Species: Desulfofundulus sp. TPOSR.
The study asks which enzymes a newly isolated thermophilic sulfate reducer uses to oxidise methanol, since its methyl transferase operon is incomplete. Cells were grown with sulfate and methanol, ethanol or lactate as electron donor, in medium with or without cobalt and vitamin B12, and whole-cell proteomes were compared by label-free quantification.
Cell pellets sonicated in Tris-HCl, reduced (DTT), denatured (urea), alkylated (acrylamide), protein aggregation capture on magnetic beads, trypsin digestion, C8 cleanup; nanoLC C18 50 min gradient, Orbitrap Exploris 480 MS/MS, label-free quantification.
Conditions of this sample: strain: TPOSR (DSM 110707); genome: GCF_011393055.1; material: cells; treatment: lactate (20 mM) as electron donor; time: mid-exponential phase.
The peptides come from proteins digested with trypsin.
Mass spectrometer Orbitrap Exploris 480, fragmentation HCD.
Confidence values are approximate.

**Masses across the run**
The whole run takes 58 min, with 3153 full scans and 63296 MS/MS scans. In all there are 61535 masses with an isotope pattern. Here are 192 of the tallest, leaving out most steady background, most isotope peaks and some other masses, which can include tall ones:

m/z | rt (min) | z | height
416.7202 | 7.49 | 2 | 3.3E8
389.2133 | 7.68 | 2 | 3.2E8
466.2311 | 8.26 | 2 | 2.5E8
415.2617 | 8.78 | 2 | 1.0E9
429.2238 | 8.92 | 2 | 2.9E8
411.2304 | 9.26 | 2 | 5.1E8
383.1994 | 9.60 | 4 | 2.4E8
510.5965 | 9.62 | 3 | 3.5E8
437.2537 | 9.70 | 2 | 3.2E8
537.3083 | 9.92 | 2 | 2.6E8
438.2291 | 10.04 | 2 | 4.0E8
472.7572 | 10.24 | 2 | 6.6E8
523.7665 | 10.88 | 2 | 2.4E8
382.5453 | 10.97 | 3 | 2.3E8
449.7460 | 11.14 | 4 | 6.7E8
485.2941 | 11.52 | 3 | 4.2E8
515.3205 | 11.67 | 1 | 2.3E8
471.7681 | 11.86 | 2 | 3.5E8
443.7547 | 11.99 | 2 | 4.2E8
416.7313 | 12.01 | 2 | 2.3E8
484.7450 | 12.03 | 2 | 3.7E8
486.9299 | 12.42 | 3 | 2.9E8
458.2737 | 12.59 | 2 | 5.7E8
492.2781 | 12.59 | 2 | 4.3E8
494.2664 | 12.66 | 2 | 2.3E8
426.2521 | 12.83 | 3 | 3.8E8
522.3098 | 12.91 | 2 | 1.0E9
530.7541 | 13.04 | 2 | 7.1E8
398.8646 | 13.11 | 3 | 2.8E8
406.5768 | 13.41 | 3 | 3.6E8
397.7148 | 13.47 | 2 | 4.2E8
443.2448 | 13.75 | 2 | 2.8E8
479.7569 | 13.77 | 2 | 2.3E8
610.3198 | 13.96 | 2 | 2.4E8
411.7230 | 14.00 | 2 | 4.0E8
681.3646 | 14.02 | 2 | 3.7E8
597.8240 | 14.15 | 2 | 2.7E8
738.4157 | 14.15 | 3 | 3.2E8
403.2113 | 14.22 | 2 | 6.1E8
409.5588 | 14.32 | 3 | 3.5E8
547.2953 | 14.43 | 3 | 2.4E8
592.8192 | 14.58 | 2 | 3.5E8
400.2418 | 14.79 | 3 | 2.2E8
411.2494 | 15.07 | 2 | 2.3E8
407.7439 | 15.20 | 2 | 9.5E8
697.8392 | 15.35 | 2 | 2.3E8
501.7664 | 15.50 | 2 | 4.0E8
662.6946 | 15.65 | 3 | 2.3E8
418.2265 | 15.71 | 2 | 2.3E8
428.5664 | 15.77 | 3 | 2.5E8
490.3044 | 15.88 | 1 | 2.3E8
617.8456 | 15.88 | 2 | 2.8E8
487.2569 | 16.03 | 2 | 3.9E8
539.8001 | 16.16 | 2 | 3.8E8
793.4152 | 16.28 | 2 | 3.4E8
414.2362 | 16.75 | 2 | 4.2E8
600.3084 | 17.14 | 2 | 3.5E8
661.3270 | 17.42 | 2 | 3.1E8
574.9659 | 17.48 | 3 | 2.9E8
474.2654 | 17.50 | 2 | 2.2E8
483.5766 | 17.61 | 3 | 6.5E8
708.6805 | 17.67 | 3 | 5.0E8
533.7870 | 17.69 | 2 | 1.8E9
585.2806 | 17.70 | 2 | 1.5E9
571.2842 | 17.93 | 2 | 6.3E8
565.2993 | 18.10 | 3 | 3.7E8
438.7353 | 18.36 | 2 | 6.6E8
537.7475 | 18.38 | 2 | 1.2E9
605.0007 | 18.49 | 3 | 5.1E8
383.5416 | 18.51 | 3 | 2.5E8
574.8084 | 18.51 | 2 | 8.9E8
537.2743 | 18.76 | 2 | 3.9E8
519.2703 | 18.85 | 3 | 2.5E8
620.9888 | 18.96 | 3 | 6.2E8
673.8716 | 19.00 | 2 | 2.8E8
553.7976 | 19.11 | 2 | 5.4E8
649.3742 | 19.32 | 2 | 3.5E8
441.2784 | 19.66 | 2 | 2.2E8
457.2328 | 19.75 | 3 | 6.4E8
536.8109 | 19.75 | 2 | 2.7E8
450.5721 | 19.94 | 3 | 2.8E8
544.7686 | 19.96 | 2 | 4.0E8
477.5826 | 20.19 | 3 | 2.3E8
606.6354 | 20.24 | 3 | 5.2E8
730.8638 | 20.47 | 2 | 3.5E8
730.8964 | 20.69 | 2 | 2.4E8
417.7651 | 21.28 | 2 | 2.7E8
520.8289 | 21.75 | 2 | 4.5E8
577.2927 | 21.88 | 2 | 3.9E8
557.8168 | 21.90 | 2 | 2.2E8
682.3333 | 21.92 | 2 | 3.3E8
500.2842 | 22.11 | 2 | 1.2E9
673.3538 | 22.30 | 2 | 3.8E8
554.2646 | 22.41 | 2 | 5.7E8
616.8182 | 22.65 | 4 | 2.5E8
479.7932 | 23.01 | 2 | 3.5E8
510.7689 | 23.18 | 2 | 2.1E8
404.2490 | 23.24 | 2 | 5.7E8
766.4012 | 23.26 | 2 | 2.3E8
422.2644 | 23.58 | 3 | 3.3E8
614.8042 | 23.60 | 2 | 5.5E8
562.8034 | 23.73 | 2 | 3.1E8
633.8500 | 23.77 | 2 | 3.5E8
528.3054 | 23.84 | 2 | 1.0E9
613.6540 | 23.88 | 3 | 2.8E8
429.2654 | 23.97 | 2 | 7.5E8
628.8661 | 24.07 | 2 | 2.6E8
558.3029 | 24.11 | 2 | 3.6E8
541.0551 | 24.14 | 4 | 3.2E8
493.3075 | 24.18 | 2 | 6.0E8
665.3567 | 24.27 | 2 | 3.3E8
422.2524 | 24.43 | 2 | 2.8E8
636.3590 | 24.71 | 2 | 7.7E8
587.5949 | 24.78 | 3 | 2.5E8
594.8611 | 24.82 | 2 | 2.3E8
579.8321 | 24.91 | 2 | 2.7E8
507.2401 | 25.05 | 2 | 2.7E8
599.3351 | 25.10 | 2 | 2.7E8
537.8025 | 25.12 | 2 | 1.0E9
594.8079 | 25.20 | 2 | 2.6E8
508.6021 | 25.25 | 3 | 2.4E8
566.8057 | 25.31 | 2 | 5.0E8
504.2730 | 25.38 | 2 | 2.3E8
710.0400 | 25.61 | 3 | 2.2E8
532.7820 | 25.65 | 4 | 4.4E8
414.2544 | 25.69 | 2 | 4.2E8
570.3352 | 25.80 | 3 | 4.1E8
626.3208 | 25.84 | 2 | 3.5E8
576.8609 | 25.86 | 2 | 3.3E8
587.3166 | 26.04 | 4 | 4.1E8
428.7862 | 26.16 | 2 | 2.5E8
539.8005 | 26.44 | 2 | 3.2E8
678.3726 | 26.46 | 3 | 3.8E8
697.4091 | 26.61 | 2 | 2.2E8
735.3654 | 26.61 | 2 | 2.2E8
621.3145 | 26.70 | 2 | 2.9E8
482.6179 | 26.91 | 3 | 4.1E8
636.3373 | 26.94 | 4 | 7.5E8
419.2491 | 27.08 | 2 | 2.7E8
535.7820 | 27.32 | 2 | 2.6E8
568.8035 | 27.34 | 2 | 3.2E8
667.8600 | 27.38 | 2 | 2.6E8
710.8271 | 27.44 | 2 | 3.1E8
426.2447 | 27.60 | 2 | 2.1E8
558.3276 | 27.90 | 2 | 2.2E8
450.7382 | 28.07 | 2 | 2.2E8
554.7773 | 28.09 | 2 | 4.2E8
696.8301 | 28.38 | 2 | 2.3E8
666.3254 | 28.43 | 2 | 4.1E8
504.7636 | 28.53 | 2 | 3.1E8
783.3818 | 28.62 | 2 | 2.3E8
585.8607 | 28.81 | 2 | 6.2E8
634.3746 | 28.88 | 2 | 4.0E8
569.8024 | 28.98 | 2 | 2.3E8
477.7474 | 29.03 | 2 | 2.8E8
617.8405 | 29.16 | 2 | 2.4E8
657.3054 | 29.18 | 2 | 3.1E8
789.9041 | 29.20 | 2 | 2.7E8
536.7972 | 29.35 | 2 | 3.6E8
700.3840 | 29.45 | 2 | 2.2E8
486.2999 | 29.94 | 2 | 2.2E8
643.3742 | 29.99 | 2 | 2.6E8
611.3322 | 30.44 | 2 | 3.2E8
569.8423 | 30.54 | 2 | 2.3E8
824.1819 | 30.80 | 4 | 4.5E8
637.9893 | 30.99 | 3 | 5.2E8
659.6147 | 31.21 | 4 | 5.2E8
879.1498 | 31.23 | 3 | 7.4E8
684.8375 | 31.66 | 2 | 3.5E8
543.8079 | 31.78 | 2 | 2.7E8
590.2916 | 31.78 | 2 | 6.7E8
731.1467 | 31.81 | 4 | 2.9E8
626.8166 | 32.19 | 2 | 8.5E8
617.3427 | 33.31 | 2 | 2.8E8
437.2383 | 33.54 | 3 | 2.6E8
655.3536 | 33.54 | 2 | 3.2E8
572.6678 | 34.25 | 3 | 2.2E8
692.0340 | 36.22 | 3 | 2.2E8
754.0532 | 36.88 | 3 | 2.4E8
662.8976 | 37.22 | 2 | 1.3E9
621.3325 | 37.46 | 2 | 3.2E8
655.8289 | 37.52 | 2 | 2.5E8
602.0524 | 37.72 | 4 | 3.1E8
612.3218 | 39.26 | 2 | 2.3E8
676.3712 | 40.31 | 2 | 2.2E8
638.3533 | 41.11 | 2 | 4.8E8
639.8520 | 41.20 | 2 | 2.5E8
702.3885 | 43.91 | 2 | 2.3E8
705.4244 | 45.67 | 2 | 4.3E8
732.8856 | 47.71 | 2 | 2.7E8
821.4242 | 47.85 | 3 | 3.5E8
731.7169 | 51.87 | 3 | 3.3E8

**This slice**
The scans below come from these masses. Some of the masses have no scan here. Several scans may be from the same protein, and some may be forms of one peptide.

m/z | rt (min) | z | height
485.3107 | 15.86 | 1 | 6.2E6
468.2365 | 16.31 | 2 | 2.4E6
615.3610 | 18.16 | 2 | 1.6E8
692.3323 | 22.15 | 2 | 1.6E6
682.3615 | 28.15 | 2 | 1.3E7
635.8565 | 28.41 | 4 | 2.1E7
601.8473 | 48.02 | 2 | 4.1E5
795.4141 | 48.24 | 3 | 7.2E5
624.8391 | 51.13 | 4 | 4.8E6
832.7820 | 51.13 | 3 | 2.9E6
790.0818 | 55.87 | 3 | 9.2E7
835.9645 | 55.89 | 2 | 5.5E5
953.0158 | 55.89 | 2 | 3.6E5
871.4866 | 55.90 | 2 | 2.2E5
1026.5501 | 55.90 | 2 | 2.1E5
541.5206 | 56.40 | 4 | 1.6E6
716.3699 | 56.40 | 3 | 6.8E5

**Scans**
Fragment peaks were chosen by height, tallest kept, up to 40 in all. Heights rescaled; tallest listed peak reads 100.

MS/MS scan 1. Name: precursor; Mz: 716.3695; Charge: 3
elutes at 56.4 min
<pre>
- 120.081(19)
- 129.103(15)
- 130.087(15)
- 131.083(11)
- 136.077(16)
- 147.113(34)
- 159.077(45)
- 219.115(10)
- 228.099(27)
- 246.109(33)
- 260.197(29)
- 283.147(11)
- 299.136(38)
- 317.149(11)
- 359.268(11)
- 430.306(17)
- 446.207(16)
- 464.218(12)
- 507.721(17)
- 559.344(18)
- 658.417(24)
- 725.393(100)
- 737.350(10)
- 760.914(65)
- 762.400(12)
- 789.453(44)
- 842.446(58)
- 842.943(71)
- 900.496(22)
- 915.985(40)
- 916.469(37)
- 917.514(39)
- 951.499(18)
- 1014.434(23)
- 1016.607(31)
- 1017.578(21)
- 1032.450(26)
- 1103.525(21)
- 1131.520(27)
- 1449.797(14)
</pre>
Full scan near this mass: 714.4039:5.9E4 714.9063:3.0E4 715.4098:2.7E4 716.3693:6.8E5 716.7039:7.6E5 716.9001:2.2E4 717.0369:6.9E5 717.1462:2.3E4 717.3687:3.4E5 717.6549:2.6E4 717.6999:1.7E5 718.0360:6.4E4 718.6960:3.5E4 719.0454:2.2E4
Ions assigned: none made
Possible identities: unknown

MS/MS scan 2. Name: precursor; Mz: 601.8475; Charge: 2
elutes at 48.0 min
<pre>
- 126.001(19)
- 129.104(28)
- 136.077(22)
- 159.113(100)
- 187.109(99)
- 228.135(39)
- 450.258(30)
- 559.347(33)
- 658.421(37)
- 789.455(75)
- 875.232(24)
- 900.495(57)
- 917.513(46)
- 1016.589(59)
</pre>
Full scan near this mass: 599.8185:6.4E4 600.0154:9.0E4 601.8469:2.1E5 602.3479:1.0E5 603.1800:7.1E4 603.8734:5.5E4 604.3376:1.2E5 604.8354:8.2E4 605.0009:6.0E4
Ions assigned:
y1-H2O	129.104
a2	159.113
b2	187.109
internal VQ	228.135
y8-H2O^2+	450.258
y5	559.347
y6	658.421
y7	789.455
y8-NH3	900.495
y8	917.513
y9	1016.589
Possible identities: {"SVVQMVEAVLK": "near certain"}

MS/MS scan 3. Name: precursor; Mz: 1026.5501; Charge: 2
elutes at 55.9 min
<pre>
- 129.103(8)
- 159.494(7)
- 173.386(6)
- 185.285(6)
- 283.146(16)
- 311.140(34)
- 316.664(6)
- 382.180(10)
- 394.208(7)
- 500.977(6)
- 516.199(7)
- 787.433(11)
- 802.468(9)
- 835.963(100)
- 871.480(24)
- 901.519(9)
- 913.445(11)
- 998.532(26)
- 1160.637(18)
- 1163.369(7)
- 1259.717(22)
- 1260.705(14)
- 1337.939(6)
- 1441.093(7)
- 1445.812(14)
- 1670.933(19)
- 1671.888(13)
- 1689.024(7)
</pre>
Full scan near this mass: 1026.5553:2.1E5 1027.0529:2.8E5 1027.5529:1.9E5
Ions assigned:
y1-H2O	129.103
a2	283.146
b2	311.140
b3	382.180
y15^2+	787.433
y7	802.468
y16^2+	835.963
y17^2+	871.480
y8	901.519
y10	1160.637
y11	1259.717
y13	1445.812
y16	1670.933
Possible identities: {"FYAPGASVVQMVEAVLKDK": "very likely"}

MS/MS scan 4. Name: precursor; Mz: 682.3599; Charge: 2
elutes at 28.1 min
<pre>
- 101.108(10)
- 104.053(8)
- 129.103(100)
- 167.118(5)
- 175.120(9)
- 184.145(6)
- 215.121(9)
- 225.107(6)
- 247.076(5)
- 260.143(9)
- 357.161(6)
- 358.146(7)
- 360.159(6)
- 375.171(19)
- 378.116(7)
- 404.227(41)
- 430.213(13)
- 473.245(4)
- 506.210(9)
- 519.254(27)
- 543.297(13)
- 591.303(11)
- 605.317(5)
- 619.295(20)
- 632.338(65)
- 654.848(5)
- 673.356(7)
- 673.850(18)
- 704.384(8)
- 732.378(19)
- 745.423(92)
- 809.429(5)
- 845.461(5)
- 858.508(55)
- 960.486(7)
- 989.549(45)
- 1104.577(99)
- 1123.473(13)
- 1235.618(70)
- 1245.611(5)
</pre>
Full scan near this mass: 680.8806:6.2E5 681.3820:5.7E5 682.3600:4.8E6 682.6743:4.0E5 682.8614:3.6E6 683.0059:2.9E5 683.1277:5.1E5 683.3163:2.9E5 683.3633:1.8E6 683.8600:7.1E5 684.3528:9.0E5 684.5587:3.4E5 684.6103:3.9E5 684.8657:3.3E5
Ions assigned: none made
Possible identities: unidentified

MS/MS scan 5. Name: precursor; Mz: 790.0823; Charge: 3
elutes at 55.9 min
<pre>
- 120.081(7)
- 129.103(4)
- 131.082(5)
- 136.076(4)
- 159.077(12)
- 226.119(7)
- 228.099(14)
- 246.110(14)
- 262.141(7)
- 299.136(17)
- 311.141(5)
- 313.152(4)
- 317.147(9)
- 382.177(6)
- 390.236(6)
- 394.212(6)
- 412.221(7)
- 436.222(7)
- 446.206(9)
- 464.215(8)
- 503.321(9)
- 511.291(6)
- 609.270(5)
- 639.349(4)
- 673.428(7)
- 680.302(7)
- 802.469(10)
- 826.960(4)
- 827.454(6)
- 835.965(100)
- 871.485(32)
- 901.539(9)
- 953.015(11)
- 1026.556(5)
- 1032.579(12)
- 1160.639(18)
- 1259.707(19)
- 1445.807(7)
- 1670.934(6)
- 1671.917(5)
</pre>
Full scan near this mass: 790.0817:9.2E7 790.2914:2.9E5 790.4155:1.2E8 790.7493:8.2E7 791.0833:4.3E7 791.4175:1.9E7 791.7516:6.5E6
Against scan 3, this peptide measures about 316.14 Da heavier. Shared peaks include that scan's y7, y8, y10, y11, y13, y16, y16^2+ and y17^2+.
Ions assigned:
imm F	120.081
y1-H2O	129.103
a2	131.082
imm Y	136.076
b2	159.077
internal APG	226.119
b3-H2O	228.099
b3	246.110
y2	262.141
b4-H2O	299.136
internal FY	311.141
internal PGAS	313.152
b4	317.147
internal AFY	382.177
y3	390.236
internal PGASV	412.221
a5	436.222
b5-H2O	446.206
b5	464.215
y4	503.321
internal PGASVV	511.291
b6-H2O	609.270
y6	673.428
b7-H2O	680.302
y7	802.469
y16-H2O^2+	826.960
y16-NH3^2+	827.454
y16^2+	835.965
y17^2+	871.485
y8	901.539
y18^2+	953.015
y19^2+	1026.556
y9	1032.579
y10	1160.639
y11	1259.707
y13	1445.807
y16	1670.934
Possible identities: {"TGSAFYAPGASVVQMVEAVLKDK": "near certain"}

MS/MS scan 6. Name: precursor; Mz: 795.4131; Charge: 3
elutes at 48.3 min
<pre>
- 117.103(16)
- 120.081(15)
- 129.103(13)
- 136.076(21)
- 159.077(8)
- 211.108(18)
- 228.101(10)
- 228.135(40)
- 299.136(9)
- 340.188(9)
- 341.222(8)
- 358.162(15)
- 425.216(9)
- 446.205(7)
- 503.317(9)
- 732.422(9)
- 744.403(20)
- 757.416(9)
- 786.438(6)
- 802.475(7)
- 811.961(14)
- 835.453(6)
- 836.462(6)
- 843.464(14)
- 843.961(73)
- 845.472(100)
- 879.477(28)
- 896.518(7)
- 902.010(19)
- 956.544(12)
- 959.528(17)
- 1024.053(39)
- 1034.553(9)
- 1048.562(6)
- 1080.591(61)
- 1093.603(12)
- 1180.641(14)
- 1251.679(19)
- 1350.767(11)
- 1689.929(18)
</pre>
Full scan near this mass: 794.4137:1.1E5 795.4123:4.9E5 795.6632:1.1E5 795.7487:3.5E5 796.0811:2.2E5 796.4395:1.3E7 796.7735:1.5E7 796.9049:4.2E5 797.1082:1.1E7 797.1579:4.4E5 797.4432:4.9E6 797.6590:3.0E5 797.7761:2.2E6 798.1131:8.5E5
Compared with scan 5, the neutral mass is about 15.99 Da heavier. The peaks in common include scan 5's b2, y4 and y7. Shifted by that mass, divided by the ion's charge: scan 5's y9 to 1048.562, y16^2+ to 843.961, y17^2+ to 879.477, y19^2+ to 1034.553.
Ions assigned:
imm F	120.081
y1-H2O	129.103
imm Y	136.076
b2	159.077
b3-H2O	228.101
b4-H2O	299.136
b5-H2O	446.205
y4	503.317
y15-H2O^2+	786.438
y7	802.475
y16-CH4SO^2+	811.961
y16-NH3^2+	835.453
y16^2+	843.961
y17^2+	879.477
y19^2+	1034.553
y9	1048.562
Possible identities: {"TGSAFYAPGASVVQM[Oxidation]VEAVLKDK": "very likely"}

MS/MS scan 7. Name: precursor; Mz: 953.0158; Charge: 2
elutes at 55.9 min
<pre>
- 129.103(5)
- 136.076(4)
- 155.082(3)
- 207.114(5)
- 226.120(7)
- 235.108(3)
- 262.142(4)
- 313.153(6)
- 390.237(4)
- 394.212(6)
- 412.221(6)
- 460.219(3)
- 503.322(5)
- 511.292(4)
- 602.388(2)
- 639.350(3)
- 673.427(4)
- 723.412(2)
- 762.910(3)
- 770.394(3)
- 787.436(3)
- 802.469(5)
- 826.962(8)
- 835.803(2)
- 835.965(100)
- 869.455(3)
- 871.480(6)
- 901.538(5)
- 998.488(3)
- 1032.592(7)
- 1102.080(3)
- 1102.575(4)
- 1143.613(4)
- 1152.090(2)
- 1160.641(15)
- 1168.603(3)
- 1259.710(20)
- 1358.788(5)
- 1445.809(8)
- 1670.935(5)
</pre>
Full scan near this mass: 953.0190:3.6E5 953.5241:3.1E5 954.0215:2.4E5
Against scan 3, this peptide measures about 147.07 Da lighter. The peaks in common include that scan's y8, y10, y11, y13, y15^2+, y16, y16^2+ and y17^2+. Shifted by that mass: that scan's b3 to 235.108 (b2 here).
Ions assigned:
y1-H2O	129.103
imm Y	136.076
internal PG	155.082
a2	207.114
internal APG	226.120
b2	235.108
y2	262.142
internal PGAS	313.153
y3	390.237
internal PGASV	412.221
b5	460.219
y4	503.322
internal PGASVV	511.292
y5	602.388
y6	673.427
y13^2+	723.412
y15^2+	787.436
y7	802.469
y16-H2O^2+	826.962
y16^2+	835.965
y17^2+	871.480
y8	901.538
y9	1032.592
y10-NH3	1143.613
y10	1160.641
y11	1259.710
y12	1358.788
y13	1445.809
y16	1670.935
Possible identities: {"YAPGASVVQMVEAVLKDK": "near certain"}

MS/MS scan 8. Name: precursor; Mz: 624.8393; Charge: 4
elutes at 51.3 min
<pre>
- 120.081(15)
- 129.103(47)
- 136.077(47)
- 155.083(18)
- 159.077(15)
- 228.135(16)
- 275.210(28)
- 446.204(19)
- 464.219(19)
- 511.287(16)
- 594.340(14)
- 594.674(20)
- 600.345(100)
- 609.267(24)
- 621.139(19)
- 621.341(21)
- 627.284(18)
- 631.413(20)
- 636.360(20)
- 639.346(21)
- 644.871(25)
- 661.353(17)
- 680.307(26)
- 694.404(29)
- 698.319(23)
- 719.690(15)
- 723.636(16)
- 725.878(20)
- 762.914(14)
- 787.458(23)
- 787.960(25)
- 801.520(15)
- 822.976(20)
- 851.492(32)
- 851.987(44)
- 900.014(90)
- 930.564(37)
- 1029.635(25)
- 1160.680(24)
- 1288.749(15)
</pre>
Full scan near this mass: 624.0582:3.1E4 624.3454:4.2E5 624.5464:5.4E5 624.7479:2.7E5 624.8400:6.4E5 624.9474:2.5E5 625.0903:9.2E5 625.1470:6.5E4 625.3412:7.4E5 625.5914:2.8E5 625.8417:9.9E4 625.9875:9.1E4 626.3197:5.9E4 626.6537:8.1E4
Against scan 5, this peptide measures about 128.10 Da heavier. The peaks in common include that scan's b2 and b5. Moved by the same mass: scan 5's y4 to 631.413 (y5 here), y6 to 801.520 (y7 here), y7 to 930.564 (y8 here), y8 to 1029.635 (y9 here), y9 to 1160.680 (y10 here).
Ions assigned:
imm F	120.081
y1-H2O	129.103
imm Y	136.077
internal PG	155.083
b2	159.077
internal VQ	228.135
y2	275.210
b5-H2O	446.204
b5	464.219
internal PGASVV	511.287
y17^3+	600.345
b6-H2O	609.267
b6	627.284
y5	631.413
y11-NH3^2+	636.360
y11^2+	644.871
b7-H2O	680.307
y12^2+	694.404
b7	698.319
y14^2+	787.458
y14^2+ isotope	787.960
y7	801.520
y15^2+	822.976
y16^2+	851.492
y16^2+ isotope	851.987
y17^2+	900.014
y8	930.564
y9	1029.635
y10	1160.680
y11	1288.749
Possible identities: {"TGSAFYAPGASVVQMVEAVLKDKK": "near certain"}

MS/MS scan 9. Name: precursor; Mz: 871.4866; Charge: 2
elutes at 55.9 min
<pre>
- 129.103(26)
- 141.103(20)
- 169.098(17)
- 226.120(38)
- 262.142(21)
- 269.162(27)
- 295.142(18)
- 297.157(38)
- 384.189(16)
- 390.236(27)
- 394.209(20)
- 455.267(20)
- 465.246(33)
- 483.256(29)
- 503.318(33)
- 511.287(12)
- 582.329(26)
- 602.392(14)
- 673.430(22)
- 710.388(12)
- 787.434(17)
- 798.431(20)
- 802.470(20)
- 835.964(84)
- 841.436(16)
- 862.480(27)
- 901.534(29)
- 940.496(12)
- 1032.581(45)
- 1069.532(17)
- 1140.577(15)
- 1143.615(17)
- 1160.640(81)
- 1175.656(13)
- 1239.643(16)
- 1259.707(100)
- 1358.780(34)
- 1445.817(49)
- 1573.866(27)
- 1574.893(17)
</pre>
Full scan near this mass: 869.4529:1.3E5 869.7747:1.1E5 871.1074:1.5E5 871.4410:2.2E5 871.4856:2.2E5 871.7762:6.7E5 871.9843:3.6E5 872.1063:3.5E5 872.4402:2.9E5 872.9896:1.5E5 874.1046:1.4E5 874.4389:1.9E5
Relative to scan 7, this peptide measures about 163.06 Da lighter. Shared peaks include that scan's y8, y9, y10, y11, y12, y13, y15^2+ and y16^2+. Shifted by that mass: scan 7's b5 to 297.157 (b4 here).
Ions assigned:
y1-H2O	129.103
a2	141.103
b2	169.098
b3	226.120
y2	262.142
a4	269.162
b4	297.157
b5	384.189
y3	390.236
a6	455.267
b6-H2O	465.246
b6	483.256
y4	503.318
internal PGASVV	511.287
b7	582.329
y5	602.392
y6	673.430
b8	710.388
y15^2+	787.434
b16^2+	798.431
y7	802.470
y16^2+	835.964
b9	841.436
precursor-H2O^2+	862.480
y8	901.534
b10	940.496
y9	1032.581
b11	1069.532
b12	1140.577
y10-NH3	1143.615
y10	1160.640
b13	1239.643
y11	1259.707
y12	1358.780
y13	1445.817
y15	1573.866
Possible identities: {"APGASVVQMVEAVLKDK": "near certain"}

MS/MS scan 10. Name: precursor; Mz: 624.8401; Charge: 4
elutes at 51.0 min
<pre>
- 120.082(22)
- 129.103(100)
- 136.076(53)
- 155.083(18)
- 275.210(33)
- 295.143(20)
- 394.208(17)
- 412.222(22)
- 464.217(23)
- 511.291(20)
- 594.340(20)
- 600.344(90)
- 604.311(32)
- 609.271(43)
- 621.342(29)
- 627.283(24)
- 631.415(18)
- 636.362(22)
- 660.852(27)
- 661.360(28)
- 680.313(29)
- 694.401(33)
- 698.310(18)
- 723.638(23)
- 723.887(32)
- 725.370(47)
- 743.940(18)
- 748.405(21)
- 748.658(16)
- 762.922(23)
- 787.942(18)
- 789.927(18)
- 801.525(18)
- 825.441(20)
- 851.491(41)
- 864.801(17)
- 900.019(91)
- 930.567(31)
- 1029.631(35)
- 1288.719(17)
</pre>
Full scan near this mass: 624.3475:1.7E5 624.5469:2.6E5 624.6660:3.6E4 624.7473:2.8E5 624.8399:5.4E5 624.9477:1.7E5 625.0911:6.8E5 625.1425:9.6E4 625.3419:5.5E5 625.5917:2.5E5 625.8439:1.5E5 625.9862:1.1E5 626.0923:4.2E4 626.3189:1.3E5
The same precursor as scan 8 and at about the same time. The peaks in common include scan 8's y5, y7, y8, y9, y12^2+, y16^2+, y17^2+ and y17^3+.
Ions assigned:
imm F	120.082
y1-H2O	129.103
imm Y	136.076
internal PG	155.083
y2	275.210
internal PGASV	412.222
b5	464.217
internal PGASVV	511.291
y17^3+	600.344
b6-H2O	609.271
b6	627.283
y5	631.415
y11-NH3^2+	636.362
b7-H2O	680.313
y12^2+	694.401
b7	698.310
y13^2+	743.940
y7	801.525
y16^2+	851.491
y17^2+	900.019
y8	930.567
y9	1029.631
y11	1288.719
Possible identities: {"TGSAFYAPGASVVQMVEAVLKDKK": "near certain"}

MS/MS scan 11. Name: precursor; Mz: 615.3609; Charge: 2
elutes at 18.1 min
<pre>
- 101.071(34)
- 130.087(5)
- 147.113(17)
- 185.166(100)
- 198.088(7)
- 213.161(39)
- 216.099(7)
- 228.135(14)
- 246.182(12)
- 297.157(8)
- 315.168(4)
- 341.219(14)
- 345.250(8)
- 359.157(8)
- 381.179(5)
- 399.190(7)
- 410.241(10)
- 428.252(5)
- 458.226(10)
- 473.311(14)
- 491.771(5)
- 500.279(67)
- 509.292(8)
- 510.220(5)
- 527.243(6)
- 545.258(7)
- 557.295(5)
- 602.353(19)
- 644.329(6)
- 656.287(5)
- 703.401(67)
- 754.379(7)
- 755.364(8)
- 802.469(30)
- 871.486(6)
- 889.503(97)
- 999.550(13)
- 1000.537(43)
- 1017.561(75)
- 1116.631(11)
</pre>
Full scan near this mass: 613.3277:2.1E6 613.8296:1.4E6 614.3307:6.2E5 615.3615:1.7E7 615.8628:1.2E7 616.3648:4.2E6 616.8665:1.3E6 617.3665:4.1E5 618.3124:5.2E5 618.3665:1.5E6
Ions assigned:
imm Q	101.071
y1-NH3	130.087
y1	147.113
a2	185.166
internal QS-H2O	198.088
b2	213.161
internal QS	216.099
internal VQ	228.135
y2	246.182
internal VQS-H2O	297.157
internal VQS	315.168
b3	341.219
y3	345.250
internal TEQ	359.157
b4-H2O	410.241
b4	428.252
internal VTEQ	458.226
y4	473.311
y9-H2O^2+	500.279
y5	602.353
y6	703.401
y7	802.469
y8-H2O	871.486
y8	889.503
y9-H2O	999.550
y9-NH3	1000.537
y9	1017.561
y10	1116.631
Possible identities: {"IVQSVTEQVVK": "near certain"}

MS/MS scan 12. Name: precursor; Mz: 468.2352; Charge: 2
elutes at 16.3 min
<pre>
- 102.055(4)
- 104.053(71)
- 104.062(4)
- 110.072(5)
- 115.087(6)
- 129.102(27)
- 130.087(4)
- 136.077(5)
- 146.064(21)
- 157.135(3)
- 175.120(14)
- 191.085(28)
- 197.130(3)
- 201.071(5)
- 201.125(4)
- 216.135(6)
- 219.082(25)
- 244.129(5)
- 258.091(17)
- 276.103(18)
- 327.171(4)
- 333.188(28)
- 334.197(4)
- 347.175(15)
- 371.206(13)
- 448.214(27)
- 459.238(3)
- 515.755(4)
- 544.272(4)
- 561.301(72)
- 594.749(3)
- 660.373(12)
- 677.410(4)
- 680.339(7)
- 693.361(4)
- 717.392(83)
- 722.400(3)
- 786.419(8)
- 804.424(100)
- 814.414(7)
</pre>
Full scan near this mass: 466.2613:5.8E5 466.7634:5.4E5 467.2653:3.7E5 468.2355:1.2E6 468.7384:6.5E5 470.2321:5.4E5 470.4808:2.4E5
Ions assigned:
imm M	104.053
y1	175.120
a2	191.085
b2-H2O	201.071
b2	219.082
internal SGV	244.129
b3-H2O	258.091
b3	276.103
y3	333.188
y4	448.214
y5-NH3	544.272
y5	561.301
y6	660.373
y7	717.392
y8-H2O	786.419
y8	804.424
Possible identities: {"MSGVLDSAR": "near certain"}

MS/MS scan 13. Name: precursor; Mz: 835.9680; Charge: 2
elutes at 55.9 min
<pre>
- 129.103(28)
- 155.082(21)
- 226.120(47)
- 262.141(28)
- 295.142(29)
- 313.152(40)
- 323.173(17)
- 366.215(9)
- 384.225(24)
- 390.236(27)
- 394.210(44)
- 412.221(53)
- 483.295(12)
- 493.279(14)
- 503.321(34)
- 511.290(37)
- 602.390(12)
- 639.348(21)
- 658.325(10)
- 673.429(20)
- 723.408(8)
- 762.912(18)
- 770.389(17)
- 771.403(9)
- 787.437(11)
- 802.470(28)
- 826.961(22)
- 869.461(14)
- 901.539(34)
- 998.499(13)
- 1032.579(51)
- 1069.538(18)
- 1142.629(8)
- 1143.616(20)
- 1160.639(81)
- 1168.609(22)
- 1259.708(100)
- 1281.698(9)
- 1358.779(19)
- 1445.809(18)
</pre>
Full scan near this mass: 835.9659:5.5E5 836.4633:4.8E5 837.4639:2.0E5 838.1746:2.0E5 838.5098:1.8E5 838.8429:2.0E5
Against scan 9, this peptide measures about 71.04 Da lighter. Shared peaks include scan 9's y7, y8, y9, y10, y11, y12, y13 and y15^2+. Shifted by that mass: that scan's b3 to 155.082 (b2 here), b4 to 226.120 (b3 here), b5 to 313.152 (b4 here), b6 to 412.221 (b5 here), b7 to 511.290 (b6 here).
Ions assigned:
y1-H2O	129.103
b2	155.082
b3	226.120
y2	262.141
b4-H2O	295.142
b4	313.152
a5	384.225
y3	390.236
b5-H2O	394.210
b5	412.221
a6	483.295
b6-H2O	493.279
y4	503.321
b6	511.290
y5	602.390
b7	639.348
y6	673.429
y13^2+	723.408
b15^2+	762.912
b8	770.389
y15^2+	787.437
y7	802.470
precursor-H2O^2+	826.961
b9	869.461
y8	901.539
b10	998.499
y9	1032.579
b11	1069.538
y10-H2O	1142.629
y10-NH3	1143.616
y10	1160.639
b12	1168.609
y11	1259.708
b13	1281.698
y12	1358.779
y13	1445.809
Possible identities: {"PGASVVQMVEAVLKDK": "near certain"}

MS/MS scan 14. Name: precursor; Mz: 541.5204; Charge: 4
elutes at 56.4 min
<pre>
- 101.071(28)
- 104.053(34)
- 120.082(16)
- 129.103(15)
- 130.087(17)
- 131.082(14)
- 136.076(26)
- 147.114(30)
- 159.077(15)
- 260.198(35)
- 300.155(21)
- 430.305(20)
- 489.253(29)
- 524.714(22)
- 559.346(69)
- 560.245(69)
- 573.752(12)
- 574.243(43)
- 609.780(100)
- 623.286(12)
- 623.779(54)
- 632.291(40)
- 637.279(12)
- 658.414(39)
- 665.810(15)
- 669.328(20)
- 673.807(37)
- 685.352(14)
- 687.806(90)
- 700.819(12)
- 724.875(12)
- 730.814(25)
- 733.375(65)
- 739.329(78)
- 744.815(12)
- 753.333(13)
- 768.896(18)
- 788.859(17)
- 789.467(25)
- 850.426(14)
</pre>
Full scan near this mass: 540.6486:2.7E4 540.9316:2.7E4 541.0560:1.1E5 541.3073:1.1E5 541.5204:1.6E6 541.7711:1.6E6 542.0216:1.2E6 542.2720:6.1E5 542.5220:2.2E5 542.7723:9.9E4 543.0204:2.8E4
Ions assigned: none made
Possible identities: none found

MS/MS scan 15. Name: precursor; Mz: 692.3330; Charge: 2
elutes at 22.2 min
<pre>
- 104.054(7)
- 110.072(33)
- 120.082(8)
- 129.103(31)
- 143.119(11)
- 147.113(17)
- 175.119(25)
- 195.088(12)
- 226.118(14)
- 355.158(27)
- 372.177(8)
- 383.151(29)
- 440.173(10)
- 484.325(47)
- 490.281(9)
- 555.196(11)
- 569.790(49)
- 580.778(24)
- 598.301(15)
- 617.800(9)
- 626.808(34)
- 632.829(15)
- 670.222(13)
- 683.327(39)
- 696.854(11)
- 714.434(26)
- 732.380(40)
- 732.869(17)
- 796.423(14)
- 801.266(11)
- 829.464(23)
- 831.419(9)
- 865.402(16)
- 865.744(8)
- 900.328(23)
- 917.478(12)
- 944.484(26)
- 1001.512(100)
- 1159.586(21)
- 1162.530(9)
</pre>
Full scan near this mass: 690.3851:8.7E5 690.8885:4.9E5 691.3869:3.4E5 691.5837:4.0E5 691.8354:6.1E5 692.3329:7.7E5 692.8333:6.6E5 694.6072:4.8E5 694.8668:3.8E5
Ions assigned:
imm M	104.054
imm H	110.072
y1	175.119
internal GH	195.088
a4	355.158
b4	383.151
b5	440.173
y4	484.325
b6	555.196
y10^2+	569.790
y11^2+	598.301
y12-H2O^2+	617.800
y12^2+	626.808
b7	670.222
precursor-H2O^2+	683.327
y6	714.434
b8	801.266
y7	829.464
b9	900.328
y8	944.484
y9	1001.512
Possible identities: {"MGGHGDDMVPLVR": "near certain"}

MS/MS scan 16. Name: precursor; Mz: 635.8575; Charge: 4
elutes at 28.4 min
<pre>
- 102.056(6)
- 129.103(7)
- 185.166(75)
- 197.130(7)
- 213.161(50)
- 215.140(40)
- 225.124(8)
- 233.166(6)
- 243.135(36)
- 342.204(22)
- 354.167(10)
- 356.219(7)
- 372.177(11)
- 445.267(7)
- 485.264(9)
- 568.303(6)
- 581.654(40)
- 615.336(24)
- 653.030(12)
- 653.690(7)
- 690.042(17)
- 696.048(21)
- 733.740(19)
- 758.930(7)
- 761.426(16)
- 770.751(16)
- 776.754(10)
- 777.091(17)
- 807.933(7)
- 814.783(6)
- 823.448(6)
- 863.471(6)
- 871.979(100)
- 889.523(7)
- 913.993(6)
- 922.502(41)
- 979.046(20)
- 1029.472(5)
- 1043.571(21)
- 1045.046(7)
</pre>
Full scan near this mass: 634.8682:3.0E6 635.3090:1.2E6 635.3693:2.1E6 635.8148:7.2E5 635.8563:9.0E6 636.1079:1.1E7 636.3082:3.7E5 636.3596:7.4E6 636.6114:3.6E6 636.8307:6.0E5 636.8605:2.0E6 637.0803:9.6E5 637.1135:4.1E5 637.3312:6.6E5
Ions assigned:
imm E	102.056
y1-H2O	129.103
a2	185.166
internal LT-H2O	197.130
b2	213.161
internal LT	215.140
internal LE-H2O	225.124
internal LE	243.135
b3	342.204
internal EIE-H2O	354.167
internal LEI	356.219
internal EIE	372.177
y8^2+	445.267
internal LEIE	485.264
y16^3+	581.654
y17^3+	615.336
y18^3+	653.030
y19^3+	696.048
y20^3+	733.740
y14^2+	758.930
y7	761.426
y21^3+	776.754
y21^3+ isotope	777.091
y15^2+	823.448
y16-NH3^2+	863.471
y16^2+	871.979
y8	889.523
y17-NH3^2+	913.993
y17^2+	922.502
y18^2+	979.046
y19^2+	1043.571
Possible identities: {"VLEIELTPEEKAALDKSANSVRK": "very likely"}

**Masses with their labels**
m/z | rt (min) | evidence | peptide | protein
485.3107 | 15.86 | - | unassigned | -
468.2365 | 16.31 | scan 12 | MSGVLDSAR | mdh
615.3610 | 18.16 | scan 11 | IVQSVTEQVVK | mdh
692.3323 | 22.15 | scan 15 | MGGHGDDMVPLVR | mdh
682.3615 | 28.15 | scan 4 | unassigned | -
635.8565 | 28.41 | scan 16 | VLEIELTPEEKAALDKSANSVRK | mdh
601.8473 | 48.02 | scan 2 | SVVQMVEAVLK | mdh
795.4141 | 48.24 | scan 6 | TGSAFYAPGASVVQM[Oxidation]VEAVLKDK | mdh
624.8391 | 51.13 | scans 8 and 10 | TGSAFYAPGASVVQMVEAVLKDKK | mdh
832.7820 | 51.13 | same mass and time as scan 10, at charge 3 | TGSAFYAPGASVVQMVEAVLKDKK | mdh
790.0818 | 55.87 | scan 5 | TGSAFYAPGASVVQMVEAVLKDK | mdh
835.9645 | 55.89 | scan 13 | PGASVVQMVEAVLKDK | mdh
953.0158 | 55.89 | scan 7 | YAPGASVVQMVEAVLKDK | mdh
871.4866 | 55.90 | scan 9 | APGASVVQMVEAVLKDK | mdh
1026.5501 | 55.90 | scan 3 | FYAPGASVVQMVEAVLKDK | mdh
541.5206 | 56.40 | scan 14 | unassigned | -
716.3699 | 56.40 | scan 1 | unassigned | -

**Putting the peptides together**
- Scans 2, 3, 5, 6, 7, 8, 9, 10, 11, 12, 13, 15 and 16: 11 peptides of Malate dehydrogenase (mdh, A0A1M6BJ77, Desulfofundulus thermosubterraneus). These scans cover residues 99-109, 144-152, 173-185, 223-246 and 280-302 of its 310 residues.